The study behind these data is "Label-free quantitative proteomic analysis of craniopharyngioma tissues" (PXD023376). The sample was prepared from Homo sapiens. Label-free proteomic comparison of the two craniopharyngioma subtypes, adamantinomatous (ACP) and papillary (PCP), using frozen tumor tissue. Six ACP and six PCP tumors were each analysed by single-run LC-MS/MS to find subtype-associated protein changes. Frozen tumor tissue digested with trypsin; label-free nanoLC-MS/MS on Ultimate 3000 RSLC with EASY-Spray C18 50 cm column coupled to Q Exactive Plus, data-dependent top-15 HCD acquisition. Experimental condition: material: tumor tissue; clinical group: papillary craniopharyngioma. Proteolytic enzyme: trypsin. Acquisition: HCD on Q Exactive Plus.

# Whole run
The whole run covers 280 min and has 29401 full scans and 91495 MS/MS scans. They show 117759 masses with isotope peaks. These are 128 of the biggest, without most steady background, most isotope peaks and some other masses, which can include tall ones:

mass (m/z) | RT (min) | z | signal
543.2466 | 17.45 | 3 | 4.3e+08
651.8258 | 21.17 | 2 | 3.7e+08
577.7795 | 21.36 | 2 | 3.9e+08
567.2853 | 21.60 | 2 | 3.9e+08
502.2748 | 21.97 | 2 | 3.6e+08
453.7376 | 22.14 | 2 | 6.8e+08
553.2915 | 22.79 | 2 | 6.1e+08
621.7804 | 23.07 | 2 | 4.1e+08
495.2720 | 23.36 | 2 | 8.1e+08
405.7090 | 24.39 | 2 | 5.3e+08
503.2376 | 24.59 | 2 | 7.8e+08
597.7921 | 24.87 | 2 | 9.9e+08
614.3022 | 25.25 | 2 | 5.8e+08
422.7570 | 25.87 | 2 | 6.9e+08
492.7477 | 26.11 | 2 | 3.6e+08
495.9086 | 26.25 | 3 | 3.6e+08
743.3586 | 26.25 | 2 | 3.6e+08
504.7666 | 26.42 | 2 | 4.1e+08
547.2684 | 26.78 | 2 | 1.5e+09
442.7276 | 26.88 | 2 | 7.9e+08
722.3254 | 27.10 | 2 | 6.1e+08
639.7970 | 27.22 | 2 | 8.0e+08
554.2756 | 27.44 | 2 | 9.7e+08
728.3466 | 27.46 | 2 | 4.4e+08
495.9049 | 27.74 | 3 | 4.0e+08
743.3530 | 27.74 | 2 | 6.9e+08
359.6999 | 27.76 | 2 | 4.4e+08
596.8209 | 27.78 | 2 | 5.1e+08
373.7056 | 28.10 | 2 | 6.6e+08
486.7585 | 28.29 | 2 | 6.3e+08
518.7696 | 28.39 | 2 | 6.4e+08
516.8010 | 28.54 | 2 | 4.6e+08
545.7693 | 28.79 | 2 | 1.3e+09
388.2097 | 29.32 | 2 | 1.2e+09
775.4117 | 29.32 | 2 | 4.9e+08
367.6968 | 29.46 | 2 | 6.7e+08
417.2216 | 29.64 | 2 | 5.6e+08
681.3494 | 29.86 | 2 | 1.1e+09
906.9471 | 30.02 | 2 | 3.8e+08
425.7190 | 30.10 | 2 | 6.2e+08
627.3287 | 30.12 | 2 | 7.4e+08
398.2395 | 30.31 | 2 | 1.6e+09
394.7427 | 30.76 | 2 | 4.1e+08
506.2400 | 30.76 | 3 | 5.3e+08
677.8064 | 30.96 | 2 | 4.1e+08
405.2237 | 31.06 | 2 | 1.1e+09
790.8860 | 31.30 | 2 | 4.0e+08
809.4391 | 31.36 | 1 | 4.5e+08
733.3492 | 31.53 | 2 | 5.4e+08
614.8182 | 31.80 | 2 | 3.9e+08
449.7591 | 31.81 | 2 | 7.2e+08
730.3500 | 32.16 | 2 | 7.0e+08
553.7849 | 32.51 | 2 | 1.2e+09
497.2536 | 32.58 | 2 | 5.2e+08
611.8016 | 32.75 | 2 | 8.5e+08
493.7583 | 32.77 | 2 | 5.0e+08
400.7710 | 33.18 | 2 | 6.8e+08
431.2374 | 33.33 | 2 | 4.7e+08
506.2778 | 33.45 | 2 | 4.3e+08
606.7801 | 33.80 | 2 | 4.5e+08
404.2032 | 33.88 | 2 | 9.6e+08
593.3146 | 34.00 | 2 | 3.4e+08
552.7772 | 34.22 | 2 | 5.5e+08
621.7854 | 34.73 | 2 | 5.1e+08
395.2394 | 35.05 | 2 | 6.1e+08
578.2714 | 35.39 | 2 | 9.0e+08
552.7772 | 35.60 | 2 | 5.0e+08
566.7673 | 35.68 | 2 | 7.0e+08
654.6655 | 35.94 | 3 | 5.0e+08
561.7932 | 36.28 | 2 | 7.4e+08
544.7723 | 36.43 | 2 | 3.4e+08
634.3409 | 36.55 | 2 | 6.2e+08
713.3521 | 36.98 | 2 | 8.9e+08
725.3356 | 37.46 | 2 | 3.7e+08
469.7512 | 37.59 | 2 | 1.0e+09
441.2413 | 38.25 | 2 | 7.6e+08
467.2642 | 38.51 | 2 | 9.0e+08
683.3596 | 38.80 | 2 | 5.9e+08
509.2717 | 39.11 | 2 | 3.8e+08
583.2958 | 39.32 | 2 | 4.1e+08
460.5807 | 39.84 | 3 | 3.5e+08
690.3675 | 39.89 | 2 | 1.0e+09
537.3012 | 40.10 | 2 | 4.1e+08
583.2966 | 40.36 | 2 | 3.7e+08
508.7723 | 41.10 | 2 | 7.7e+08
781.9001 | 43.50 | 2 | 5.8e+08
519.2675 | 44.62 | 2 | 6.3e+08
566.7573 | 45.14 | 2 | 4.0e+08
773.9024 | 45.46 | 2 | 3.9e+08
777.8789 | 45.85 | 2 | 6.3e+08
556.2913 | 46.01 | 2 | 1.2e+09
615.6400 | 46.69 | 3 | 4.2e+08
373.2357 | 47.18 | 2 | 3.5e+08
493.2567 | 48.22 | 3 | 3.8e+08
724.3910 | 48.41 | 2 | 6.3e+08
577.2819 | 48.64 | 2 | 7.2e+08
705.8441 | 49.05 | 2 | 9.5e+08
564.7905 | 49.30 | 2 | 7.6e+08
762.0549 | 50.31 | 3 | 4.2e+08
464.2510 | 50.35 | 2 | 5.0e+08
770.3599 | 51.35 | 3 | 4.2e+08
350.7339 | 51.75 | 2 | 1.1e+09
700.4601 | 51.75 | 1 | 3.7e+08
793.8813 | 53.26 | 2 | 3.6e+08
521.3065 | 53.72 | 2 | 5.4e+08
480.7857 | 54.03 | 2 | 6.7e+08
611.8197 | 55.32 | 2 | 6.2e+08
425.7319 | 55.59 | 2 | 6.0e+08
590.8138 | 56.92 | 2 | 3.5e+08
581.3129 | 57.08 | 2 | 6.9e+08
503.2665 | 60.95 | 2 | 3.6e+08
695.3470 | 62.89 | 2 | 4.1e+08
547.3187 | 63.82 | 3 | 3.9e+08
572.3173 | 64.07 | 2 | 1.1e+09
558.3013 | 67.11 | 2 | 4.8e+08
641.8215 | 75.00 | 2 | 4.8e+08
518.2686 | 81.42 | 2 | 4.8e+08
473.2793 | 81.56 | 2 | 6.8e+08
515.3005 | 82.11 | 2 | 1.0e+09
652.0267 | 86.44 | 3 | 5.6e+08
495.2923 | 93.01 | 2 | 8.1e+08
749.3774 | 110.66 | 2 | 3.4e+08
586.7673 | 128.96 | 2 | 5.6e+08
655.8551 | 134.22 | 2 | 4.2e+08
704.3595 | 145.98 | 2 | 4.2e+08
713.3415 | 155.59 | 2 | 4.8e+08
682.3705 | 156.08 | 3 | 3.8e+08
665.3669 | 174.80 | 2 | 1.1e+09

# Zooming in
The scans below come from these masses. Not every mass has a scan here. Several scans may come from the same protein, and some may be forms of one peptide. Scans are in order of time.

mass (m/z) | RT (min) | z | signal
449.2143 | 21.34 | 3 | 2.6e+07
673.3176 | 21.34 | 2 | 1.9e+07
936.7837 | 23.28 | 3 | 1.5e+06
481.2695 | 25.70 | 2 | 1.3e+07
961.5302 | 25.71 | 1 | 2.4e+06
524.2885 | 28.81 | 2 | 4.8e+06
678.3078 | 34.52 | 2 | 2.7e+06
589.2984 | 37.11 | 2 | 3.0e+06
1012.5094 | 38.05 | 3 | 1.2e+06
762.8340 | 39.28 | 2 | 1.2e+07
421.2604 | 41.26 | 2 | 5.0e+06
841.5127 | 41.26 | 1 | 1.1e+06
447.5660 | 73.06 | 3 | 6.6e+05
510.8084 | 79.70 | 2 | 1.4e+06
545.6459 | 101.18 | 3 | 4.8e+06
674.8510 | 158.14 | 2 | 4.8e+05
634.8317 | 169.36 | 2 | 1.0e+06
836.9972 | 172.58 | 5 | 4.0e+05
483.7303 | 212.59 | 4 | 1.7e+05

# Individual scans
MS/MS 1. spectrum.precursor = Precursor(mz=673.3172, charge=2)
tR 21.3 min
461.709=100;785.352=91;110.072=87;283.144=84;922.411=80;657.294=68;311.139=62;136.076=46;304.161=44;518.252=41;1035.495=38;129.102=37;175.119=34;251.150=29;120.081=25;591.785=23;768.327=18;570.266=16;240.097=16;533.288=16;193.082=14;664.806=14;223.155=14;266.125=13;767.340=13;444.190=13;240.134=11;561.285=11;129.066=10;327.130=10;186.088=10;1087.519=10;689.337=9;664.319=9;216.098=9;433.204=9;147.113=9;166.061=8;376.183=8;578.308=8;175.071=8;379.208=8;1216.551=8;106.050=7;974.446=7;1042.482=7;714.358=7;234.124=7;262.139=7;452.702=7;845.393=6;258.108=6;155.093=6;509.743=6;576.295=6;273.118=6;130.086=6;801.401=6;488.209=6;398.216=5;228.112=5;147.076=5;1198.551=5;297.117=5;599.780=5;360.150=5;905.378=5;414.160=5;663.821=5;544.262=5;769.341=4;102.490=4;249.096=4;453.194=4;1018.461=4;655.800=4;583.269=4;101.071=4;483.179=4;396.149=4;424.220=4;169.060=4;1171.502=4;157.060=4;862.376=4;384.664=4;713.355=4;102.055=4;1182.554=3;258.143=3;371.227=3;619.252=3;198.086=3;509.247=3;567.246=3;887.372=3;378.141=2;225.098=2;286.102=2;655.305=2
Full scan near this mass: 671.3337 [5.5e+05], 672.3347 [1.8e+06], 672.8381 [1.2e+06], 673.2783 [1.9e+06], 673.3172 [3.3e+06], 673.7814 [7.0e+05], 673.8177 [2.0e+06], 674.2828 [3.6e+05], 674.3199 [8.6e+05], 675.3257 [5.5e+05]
Peak identities: imm(Q) (101.07); imm(E) (102.06); imm(H) (110.07); imm(F) (120.08); imm(Y) (136.08); y(1) (175.12); internal QS-18 (198.09); internal QS (216.10); internal LH-28 (223.16); internal SH (225.10); internal LH (251.15); internal HQ (266.13); a(2) (283.14); y(2) (304.16); b(2) (311.14); internal HEE-18 (378.14); internal LHQ (379.21); y(6)-17^2 (384.66); internal HEE (396.15); internal FLH (398.22); b(3) (424.22); y(3) (433.20); y(7)-18^2 (452.70); y(7)-17^2 (453.19); y(7)^2 (461.71); internal SHEE (483.18); y(8)-18^2 (509.25); y(8)-17^2 (509.74); y(8)^2 (518.25); a(4) (533.29); b(4) (561.29); y(4) (570.27); y(9)-17^2 (583.27); y(9)^2 (591.79); y(5) (657.29); prec-18^2 (664.32); prec-17^2 (664.81); b(5) (689.34); y(6)-18 (767.34); y(6)-17 (768.33); y(6) (785.35); y(7)-17 (905.38); y(7) (922.41); y(8)-17 (1018.46); y(8) (1035.50); b(8) (1042.48); y(9) (1182.55)
Sequence: YFLHQSHEER
Probability: 0.99

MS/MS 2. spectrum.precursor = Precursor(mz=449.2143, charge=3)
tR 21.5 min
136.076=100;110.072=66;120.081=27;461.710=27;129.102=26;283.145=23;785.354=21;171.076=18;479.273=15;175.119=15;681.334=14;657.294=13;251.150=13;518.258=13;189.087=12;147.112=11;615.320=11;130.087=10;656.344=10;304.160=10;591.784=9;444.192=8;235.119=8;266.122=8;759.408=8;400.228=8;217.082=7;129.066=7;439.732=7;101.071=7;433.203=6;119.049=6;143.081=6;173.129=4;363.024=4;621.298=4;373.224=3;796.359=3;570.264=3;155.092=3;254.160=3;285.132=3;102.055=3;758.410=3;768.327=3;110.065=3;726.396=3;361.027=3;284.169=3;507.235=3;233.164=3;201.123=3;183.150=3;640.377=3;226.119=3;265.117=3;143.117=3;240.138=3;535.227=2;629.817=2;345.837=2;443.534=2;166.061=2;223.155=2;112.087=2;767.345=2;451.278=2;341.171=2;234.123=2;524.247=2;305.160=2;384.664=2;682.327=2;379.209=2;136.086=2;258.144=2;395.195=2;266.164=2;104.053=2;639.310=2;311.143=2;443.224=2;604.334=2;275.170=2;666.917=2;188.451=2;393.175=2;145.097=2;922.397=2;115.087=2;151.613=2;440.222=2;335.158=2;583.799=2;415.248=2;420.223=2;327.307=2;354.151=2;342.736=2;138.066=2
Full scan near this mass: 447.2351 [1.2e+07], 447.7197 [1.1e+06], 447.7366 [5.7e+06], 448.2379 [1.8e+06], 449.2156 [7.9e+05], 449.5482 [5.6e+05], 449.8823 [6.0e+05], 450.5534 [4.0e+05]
The same neutral mass as scan 1, in a different charge state and at about the same time. Recurring here: that scan's y(3), y(4), y(5), y(6), y(7), y(7)^2, y(8)^2 and y(9)^2.
Peak identities: imm(Q) (101.07); imm(E) (102.06); imm(H) (110.07); imm(R-17) (112.09); imm(F) (120.08); imm(Y) (136.08); y(1) (175.12); internal LH-28 (223.16); internal LH (251.15); internal HQ (266.12); a(2) (283.15); y(2) (304.16); b(2) (311.14); y(8)^3 (345.84); internal LHQ (379.21); y(6)-17^2 (384.66); y(6)^2 (393.18); y(3) (433.20); prec-17^3 (443.53); y(7)^2 (461.71); y(8)^2 (518.26); y(4) (570.26); y(9)^2 (591.78); y(5) (657.29); y(6)-18 (767.35); y(6)-17 (768.33); y(6) (785.35); y(7) (922.40)
Sequence: YFLHQSHEER
Probability: 0.99

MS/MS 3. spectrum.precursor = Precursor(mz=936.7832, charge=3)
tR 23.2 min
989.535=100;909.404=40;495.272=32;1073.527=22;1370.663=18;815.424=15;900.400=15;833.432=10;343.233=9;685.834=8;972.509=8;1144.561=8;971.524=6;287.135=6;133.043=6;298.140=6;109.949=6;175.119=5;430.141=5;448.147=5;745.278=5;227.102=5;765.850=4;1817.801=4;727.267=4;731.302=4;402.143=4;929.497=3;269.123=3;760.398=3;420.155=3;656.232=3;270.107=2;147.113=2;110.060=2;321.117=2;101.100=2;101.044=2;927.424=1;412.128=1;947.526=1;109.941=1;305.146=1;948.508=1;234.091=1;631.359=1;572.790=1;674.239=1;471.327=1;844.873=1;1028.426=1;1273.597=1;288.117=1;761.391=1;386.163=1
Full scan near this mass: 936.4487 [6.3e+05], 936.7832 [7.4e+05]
Peak identities: nothing assigned
Sequence: not identified

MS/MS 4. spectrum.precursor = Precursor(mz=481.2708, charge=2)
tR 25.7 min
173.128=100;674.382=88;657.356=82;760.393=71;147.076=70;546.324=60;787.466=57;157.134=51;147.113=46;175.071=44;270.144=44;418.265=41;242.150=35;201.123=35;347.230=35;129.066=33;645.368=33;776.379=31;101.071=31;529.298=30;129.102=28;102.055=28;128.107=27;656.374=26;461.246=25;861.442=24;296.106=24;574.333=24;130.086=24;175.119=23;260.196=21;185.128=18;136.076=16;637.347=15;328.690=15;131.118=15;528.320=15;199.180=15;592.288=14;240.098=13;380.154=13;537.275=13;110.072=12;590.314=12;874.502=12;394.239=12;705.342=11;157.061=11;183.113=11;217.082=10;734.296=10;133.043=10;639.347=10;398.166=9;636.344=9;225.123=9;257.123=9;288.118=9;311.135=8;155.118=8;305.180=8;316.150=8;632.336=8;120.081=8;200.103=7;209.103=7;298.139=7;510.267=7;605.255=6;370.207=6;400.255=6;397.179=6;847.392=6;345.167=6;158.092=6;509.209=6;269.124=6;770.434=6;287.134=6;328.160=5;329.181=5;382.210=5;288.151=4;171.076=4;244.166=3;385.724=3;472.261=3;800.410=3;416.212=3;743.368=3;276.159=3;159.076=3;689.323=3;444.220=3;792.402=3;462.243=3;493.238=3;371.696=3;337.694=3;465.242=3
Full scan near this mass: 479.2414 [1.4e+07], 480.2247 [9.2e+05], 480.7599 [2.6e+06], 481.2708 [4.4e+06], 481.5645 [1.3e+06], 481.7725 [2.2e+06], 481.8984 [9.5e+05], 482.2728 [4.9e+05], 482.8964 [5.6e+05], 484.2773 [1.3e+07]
Peak identities: imm(Q) (101.07); y(1)-18 (129.10); y(1)-17 (130.09); a(2) (147.08); y(1) (147.11); b(2)-18 (157.06); internal AS (159.08); b(2) (175.07); internal QA (200.10); y(4)-17^2 (201.12); internal LQ (242.15); internal QQ (257.12); y(2) (260.20); internal QAS-18 (269.12); b(3)-18 (270.14); internal QAS (287.13); internal QQA (328.16); y(6)-18^2 (328.69); y(6)-17^2 (329.18); y(6)^2 (337.69); y(3) (347.23); internal LQQ (370.21); y(7)-17^2 (385.72); y(7)^2 (394.24); y(4)-18 (400.26); b(4) (416.21); y(4) (418.27); prec-18^2 (472.26); y(5)-17 (529.30); y(5) (546.32); y(6)-18 (656.37); y(6)-17 (657.36); y(6) (674.38); y(7)-17 (770.43); y(7) (787.47); y(8) (874.50)
Sequence: SSLQQASLK
Probability: 0.99

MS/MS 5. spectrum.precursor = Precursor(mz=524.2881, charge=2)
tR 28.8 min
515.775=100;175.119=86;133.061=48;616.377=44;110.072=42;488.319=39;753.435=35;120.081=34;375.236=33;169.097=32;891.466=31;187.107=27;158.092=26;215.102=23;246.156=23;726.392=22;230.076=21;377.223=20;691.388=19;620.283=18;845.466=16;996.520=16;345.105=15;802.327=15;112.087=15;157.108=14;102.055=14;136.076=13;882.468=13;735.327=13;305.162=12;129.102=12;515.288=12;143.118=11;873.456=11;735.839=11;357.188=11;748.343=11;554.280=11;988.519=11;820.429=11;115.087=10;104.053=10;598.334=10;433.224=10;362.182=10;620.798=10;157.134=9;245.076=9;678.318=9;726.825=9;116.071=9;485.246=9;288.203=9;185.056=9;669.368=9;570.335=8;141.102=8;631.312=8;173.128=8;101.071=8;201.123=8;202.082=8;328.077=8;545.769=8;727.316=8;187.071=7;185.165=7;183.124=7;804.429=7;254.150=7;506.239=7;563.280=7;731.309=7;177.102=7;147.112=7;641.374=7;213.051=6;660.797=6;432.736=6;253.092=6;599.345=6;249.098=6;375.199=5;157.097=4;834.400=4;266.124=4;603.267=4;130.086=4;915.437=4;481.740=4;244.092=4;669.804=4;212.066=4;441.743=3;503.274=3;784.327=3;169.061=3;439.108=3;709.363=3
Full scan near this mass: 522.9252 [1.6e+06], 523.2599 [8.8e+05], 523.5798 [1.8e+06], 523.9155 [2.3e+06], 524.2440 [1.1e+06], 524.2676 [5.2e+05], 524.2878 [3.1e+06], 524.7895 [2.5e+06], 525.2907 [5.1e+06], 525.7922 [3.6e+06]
Peak identities: imm(E) (102.06); imm(R-17) (112.09); imm(F) (120.08); y(1)-18 (157.11); y(1)-17 (158.09); y(1) (175.12); y(2)-17 (305.16); b(3) (357.19); y(3)-17 (362.18); b(5) (485.25); prec-17^2 (515.78); a(6) (570.34); b(6) (598.33); a(7) (641.37); b(7) (669.37); y(7) (691.39); b(8)-17 (709.36); b(8) (726.39); y(8) (820.43); a(9) (845.47); b(9) (873.46); y(9) (891.47)
Sequence: RAEGAIAGFR
Probability: 0.99

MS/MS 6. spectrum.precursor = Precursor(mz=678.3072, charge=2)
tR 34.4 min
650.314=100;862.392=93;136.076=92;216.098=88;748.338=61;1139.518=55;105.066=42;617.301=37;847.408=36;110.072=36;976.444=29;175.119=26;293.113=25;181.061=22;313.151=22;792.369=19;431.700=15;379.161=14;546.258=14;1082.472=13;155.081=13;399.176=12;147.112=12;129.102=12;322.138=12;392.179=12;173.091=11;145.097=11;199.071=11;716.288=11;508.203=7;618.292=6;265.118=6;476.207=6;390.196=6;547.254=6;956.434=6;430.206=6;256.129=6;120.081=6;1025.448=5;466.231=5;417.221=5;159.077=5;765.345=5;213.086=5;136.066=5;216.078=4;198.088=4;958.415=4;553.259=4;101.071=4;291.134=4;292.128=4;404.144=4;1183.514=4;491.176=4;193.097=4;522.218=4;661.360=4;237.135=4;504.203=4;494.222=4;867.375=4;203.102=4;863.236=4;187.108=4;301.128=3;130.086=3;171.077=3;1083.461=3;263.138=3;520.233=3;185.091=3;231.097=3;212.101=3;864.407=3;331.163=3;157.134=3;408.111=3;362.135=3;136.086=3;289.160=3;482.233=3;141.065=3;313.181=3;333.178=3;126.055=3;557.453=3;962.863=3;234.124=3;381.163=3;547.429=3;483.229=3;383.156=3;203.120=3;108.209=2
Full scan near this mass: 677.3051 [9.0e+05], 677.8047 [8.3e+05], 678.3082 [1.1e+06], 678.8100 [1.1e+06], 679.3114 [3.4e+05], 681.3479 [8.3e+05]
Peak identities: y(1)-18 (129.10); y(1)-17 (130.09); imm(Y) (136.08); a(2) (145.10); y(1) (147.11); b(2)-18 (155.08); b(2) (173.09); b(3)-18 (256.13); b(4)-18 (313.15); internal TGY (322.14); b(4) (331.16); y(3) (333.18); y(4) (390.20); y(8)^2 (431.70); a(5) (466.23); b(5)-18 (476.21); b(5) (494.22); internal PYGGE (504.20); y(5) (553.26); y(6) (650.31); y(7) (765.35); y(8) (862.39); y(9) (1025.45); y(10) (1082.47); y(11) (1183.51)
Sequence: ATTGYPDPYGGEK
Probability: 0.99

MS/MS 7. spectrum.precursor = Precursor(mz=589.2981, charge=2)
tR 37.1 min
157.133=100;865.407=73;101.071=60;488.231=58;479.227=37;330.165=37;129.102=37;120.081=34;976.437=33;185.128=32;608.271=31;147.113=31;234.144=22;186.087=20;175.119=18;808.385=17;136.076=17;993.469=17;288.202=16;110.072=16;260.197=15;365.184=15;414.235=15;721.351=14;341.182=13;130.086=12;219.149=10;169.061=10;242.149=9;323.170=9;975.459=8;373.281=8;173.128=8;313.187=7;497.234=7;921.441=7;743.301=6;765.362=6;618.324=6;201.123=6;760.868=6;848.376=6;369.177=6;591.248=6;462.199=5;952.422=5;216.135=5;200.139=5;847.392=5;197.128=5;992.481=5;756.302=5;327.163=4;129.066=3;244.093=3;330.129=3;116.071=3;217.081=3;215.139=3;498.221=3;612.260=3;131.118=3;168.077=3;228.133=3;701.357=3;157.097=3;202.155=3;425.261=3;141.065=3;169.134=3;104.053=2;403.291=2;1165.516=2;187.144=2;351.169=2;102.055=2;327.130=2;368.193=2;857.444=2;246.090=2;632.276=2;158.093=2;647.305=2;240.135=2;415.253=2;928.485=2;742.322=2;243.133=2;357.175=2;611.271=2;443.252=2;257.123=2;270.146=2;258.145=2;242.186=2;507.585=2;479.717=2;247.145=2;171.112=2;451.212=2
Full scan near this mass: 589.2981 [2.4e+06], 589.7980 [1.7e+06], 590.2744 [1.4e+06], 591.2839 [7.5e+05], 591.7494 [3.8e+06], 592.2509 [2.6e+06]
Peak identities: imm(Q) (101.07); imm(E) (102.06); imm(M) (104.05); y(1)-18 (129.10); y(1)-17 (130.09); y(1) (147.11); a(2) (157.13); internal QG-28 (158.09); internal SL-28 (173.13); b(2) (185.13); internal QG (186.09); internal SL (201.12); internal LE-28 (215.14); y(2)-18 (216.14); y(2) (234.14); internal GSL-18 (240.14); internal LQ (242.15); internal LE (243.13); internal EN (244.09); internal NM (246.09); internal GSL (258.15); b(3) (313.19); internal SLE (330.17); internal LEN (357.18); y(3) (365.18); y(4)-17 (462.20); y(4) (479.23); y(9)-18^2 (488.23); y(9)^2 (497.23); y(5)-17 (591.25); y(5) (608.27); y(6) (721.35); y(7) (808.39); y(8)-18 (847.39); y(8)-17 (848.38); y(8) (865.41); y(9)-18 (975.46); y(9)-17 (976.44); y(9) (993.47)
Sequence: ALQGSLENMSK
Probability: 0.99

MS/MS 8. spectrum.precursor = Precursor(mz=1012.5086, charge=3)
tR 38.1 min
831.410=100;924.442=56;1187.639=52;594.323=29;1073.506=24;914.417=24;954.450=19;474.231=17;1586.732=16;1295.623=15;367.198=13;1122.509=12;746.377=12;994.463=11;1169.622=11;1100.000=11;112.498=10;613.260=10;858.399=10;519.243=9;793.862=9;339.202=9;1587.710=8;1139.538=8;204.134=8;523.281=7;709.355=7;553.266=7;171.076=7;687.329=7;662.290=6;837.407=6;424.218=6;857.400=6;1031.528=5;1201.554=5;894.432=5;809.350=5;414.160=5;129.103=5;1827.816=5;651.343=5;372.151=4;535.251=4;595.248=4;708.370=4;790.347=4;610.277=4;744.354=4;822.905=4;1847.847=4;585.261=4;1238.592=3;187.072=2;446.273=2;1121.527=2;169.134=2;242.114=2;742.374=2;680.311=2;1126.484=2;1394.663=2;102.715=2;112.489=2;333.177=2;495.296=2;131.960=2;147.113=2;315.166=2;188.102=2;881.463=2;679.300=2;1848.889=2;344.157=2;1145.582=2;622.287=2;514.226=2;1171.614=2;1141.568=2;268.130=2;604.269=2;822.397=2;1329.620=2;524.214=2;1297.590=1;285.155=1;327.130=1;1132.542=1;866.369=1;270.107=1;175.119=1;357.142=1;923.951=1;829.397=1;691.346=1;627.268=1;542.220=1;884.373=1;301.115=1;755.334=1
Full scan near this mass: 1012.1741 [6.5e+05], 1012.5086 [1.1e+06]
Peak identities: nothing assigned
Sequence: not identified

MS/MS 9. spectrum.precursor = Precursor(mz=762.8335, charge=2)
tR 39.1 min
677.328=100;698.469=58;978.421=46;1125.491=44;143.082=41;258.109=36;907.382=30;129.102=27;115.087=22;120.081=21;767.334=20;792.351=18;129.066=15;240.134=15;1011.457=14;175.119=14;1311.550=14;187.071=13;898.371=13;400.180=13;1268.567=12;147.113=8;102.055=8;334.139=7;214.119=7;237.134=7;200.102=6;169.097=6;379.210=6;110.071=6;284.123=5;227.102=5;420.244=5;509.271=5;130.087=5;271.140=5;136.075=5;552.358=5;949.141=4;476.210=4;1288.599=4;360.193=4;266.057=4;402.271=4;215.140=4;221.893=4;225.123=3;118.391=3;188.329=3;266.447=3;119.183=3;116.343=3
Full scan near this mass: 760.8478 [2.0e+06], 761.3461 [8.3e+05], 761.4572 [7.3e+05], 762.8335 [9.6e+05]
Peak identities: imm(E) (102.06); a(2) (115.09); imm(F) (120.08); internal AG (129.07); y(1)-18 (129.10); y(1)-17 (130.09); b(2) (143.08); y(1) (147.11); internal GE (187.07); internal AAG (200.10); b(3) (214.12); internal AGE (258.11); b(4) (271.14); internal GEF (334.14); b(5) (400.18); y(4) (420.24); y(6) (677.33); y(7) (792.35); y(8) (907.38); y(9) (978.42); y(10) (1125.49); y(12) (1311.55)
Sequence: AAAGEFADDPC[Carbamidomethyl]SSVK
Probability: 0.99
Probable second peptide in the scan: EKEQLMASDDFGR (2+), giving y(1) (175.12); y(3) (379.21); y(7) (767.33); y(8) (898.37); y(9) (1011.46)

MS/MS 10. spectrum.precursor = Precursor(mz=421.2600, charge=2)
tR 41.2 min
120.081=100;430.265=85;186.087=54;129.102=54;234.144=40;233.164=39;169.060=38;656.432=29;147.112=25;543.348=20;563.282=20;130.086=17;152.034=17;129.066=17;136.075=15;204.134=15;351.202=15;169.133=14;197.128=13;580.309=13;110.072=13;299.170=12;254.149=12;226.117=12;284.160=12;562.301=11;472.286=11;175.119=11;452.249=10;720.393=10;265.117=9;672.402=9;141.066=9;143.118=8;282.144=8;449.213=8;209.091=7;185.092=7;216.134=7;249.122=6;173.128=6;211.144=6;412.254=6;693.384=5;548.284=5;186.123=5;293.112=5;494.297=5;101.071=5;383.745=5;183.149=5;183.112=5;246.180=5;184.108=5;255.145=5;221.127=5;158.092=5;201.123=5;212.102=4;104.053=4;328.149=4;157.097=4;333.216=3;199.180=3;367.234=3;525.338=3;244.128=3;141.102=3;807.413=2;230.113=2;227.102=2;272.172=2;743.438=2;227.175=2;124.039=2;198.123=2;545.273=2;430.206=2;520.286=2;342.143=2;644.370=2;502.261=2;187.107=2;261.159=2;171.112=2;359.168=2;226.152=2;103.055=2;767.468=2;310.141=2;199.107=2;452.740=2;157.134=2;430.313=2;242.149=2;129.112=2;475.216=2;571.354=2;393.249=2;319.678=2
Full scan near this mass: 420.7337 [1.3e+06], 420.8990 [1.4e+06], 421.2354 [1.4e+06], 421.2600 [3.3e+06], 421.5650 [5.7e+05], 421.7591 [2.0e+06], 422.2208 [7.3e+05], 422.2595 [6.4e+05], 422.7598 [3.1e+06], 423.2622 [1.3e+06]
Peak identities: imm(Q) (101.07); y(1)-18 (129.10); y(1)-17 (130.09); y(1) (147.11); a(2) (158.09); b(2)-17 (169.06); b(2) (186.09); y(2)-18 (216.13); y(2) (234.14); b(3)-17 (282.14); internal PVS (284.16); b(3) (299.17); y(3) (333.22); y(7)-18^2 (383.75); b(4) (412.25); y(4) (430.27); y(5)-18 (525.34); y(5) (543.35); y(6) (656.43); y(7)-17 (767.47)
Sequence: GQLLPVSK
Probability: 0.99

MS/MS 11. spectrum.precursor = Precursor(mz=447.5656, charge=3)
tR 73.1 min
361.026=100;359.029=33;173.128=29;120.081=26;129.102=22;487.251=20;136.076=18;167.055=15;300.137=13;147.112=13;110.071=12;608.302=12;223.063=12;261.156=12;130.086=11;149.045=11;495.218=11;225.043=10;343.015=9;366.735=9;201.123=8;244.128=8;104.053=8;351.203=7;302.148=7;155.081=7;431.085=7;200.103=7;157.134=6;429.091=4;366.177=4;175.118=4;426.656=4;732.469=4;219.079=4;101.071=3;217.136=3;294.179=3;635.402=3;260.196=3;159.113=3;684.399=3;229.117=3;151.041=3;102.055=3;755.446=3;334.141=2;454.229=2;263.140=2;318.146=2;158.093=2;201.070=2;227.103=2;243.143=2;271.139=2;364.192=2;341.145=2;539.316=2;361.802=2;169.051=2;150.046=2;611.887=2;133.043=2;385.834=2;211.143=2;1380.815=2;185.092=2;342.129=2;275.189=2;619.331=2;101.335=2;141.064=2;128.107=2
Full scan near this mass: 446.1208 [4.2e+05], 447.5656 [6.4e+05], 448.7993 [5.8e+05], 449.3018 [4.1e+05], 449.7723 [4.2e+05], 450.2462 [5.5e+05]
Peak identities: imm(E) (102.06); imm(H) (110.07); imm(F) (120.08); y(1)-18 (129.10); y(1)-17 (130.09); y(1) (147.11); a(2) (201.12); b(2) (229.12); y(2)-18 (243.14); y(4)^2 (244.13); y(2) (261.16); internal PEN (341.15); b(3) (366.18); y(4) (487.25); b(4) (495.22); b(5) (608.30)
Sequence: DIHELFVPENK
Probability: 0.99

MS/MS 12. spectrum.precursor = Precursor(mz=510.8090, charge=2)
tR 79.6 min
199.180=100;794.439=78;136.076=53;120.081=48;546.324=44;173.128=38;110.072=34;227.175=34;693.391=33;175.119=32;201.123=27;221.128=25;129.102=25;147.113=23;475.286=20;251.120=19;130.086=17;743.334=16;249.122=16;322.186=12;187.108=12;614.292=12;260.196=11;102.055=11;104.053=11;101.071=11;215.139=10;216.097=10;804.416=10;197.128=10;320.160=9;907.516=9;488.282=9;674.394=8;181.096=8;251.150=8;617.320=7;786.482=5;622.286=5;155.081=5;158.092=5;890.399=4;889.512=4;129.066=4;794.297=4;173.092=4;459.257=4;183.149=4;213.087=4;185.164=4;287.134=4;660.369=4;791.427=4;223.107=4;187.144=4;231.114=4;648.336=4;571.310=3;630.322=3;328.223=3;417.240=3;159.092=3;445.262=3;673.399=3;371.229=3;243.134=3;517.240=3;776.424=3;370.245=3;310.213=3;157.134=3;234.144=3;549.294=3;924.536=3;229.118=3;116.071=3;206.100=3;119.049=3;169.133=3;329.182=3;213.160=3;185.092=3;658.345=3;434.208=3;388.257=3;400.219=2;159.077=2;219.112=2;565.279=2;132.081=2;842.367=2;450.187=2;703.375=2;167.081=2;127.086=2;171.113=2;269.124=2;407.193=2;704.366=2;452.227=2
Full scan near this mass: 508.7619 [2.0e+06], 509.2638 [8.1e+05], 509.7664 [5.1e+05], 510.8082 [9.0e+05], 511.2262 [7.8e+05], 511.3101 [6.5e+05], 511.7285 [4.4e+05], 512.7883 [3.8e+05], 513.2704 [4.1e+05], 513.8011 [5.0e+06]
Peak identities: imm(Q) (101.07); imm(F) (120.08); y(1)-18 (129.10); y(1)-17 (130.09); y(1) (147.11); internal AS (159.08); internal LT-28 (187.14); internal LT-18 (197.13); a(2) (199.18); internal LT (215.14); internal SQ (216.10); internal FA (219.11); internal TF-28 (221.13); b(2) (227.18); internal TF-18 (231.11); internal TF (249.12); y(2) (260.20); internal ASQ-18 (269.12); internal ASQ (287.13); b(3)-18 (310.21); internal TFA (320.16); b(3) (328.22); internal SQL (329.18); y(3)-18 (370.25); y(3)-17 (371.23); y(3) (388.26); internal ASQL (400.22); internal TFAS (407.19); y(8)-18^2 (445.26); b(4) (475.29); b(5) (546.32); y(6) (693.39); y(7)-18 (776.42); y(7) (794.44); y(8)-18 (889.51); y(8) (907.52)
Sequence: LLTFASQLK
Probability: 0.99

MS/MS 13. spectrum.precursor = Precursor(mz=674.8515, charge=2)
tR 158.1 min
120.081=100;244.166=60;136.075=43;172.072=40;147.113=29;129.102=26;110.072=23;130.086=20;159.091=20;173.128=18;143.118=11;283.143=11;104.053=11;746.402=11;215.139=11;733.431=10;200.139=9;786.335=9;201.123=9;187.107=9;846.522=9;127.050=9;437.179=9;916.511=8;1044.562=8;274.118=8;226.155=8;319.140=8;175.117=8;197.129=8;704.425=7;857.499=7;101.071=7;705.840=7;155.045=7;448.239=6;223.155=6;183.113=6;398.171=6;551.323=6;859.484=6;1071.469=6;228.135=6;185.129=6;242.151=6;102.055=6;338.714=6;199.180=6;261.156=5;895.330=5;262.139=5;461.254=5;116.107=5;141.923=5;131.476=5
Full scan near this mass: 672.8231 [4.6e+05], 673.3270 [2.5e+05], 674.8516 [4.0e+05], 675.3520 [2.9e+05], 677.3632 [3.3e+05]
Peak identities: imm(F) (120.08); y(1)-18 (129.10); y(1)-17 (130.09); imm(Y) (136.08); y(1) (147.11); b(2)-17 (155.05); b(2) (172.07); internal SL-28 (173.13); internal SL-18 (183.11); internal SL (201.12); y(2)-18 (226.16); y(2) (244.17); b(3) (319.14); internal YFS (398.17)
Sequence: GNFYYFSLIPK
Probability: 0.80

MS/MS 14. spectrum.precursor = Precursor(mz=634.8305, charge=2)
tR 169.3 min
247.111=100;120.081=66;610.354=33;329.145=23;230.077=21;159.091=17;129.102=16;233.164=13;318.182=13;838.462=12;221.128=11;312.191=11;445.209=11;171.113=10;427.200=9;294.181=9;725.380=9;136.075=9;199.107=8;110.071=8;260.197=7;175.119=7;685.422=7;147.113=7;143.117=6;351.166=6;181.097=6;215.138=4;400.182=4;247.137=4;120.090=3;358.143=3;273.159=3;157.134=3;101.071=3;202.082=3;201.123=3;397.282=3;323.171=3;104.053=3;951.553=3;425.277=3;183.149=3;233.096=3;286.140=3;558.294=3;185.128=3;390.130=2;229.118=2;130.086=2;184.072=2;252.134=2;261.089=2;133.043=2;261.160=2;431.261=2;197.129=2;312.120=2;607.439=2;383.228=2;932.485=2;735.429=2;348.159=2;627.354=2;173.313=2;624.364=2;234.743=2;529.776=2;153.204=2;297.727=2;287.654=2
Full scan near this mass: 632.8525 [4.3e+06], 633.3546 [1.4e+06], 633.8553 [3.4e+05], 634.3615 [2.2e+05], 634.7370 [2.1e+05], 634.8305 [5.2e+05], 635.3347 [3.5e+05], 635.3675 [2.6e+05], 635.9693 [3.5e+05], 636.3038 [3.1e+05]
Peak identities: imm(M) (104.05); a(2) (202.08); b(2) (230.08); y(2) (247.11); internal DVA (286.14); internal PTI-18 (294.18); b(3)-17 (312.12); internal PTI (312.19); b(3) (329.15); y(3) (348.16); internal APTI (383.23); b(4) (400.18); internal PTII (425.28); y(4)-18 (427.20); y(4) (445.21); y(5) (558.29)
Sequence: NDVAPTIIPTPM
Probability: 0.99

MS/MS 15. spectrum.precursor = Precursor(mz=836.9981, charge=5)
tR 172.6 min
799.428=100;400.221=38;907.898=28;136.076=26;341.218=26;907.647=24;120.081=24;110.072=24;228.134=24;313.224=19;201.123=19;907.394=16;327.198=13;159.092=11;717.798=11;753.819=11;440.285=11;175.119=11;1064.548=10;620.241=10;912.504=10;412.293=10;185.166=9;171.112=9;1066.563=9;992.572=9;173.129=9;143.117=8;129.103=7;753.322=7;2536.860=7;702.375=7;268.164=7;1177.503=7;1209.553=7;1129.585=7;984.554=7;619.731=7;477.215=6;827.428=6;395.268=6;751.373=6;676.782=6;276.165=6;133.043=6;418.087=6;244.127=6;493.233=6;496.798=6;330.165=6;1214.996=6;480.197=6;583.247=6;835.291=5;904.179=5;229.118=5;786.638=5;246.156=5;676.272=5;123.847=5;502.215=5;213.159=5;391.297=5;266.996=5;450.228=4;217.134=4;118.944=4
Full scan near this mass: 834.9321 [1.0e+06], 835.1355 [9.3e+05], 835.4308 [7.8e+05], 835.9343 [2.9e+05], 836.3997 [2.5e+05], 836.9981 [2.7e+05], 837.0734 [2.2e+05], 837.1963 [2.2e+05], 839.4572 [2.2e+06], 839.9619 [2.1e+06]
Peak identities: nothing assigned
Sequence: not identified

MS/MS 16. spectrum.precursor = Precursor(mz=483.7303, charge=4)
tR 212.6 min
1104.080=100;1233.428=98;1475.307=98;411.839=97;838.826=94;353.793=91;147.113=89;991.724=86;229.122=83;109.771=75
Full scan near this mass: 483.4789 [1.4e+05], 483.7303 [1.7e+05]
Peak identities: y(1) (147.11); b(2) (229.12)
Sequence: VEDLC[Carbamidomethyl]C[Carbamidomethyl]TLYDMLASIK at M+1
Probability: 0.50

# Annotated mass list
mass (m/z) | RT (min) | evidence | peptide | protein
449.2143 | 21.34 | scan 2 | YFLHQSHEER | FTH1
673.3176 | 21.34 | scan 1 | YFLHQSHEER | FTH1
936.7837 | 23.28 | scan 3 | not assigned | -
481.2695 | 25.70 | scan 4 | SSLQQASLK | HSPA9
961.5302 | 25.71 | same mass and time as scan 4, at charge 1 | SSLQQASLK | HSPA9
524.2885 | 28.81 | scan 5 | RAEGAIAGFR | EPPK1
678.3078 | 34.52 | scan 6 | ATTGYPDPYGGEK | EPPK1
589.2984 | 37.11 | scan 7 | ALQGSLENMSK | CD207
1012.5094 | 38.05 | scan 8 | not assigned | -
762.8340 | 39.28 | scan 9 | AAAGEFADDPC[Carbamidomethyl]SSVK | CTNNA1
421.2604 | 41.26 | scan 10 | GQLLPVSK | EPPK1
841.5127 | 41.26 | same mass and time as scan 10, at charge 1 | GQLLPVSK | EPPK1
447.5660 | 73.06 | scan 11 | DIHELFVPENK | PAPSS2
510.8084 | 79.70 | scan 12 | LLTFASQLK | SLC12A6 (or a close relative)
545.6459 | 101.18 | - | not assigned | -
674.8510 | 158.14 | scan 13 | GNFYYFSLIPK (uncertain) | CD207, if the peptide is right
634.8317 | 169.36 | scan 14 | NDVAPTIIPTPM | CDH3
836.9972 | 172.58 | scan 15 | not assigned | -
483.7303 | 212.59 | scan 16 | VEDLC[Carbamidomethyl]C[Carbamidomethyl]TLYDMLASIK at M+1 (only a guess) | ASCC3, if the peptide is right

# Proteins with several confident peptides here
- Scans 5, 6 and 10: 3 peptides of Epiplakin (EPPK1, P58107). These scans cover residues 90-97, 118-130 and 1003-1012 of its 5088 residues.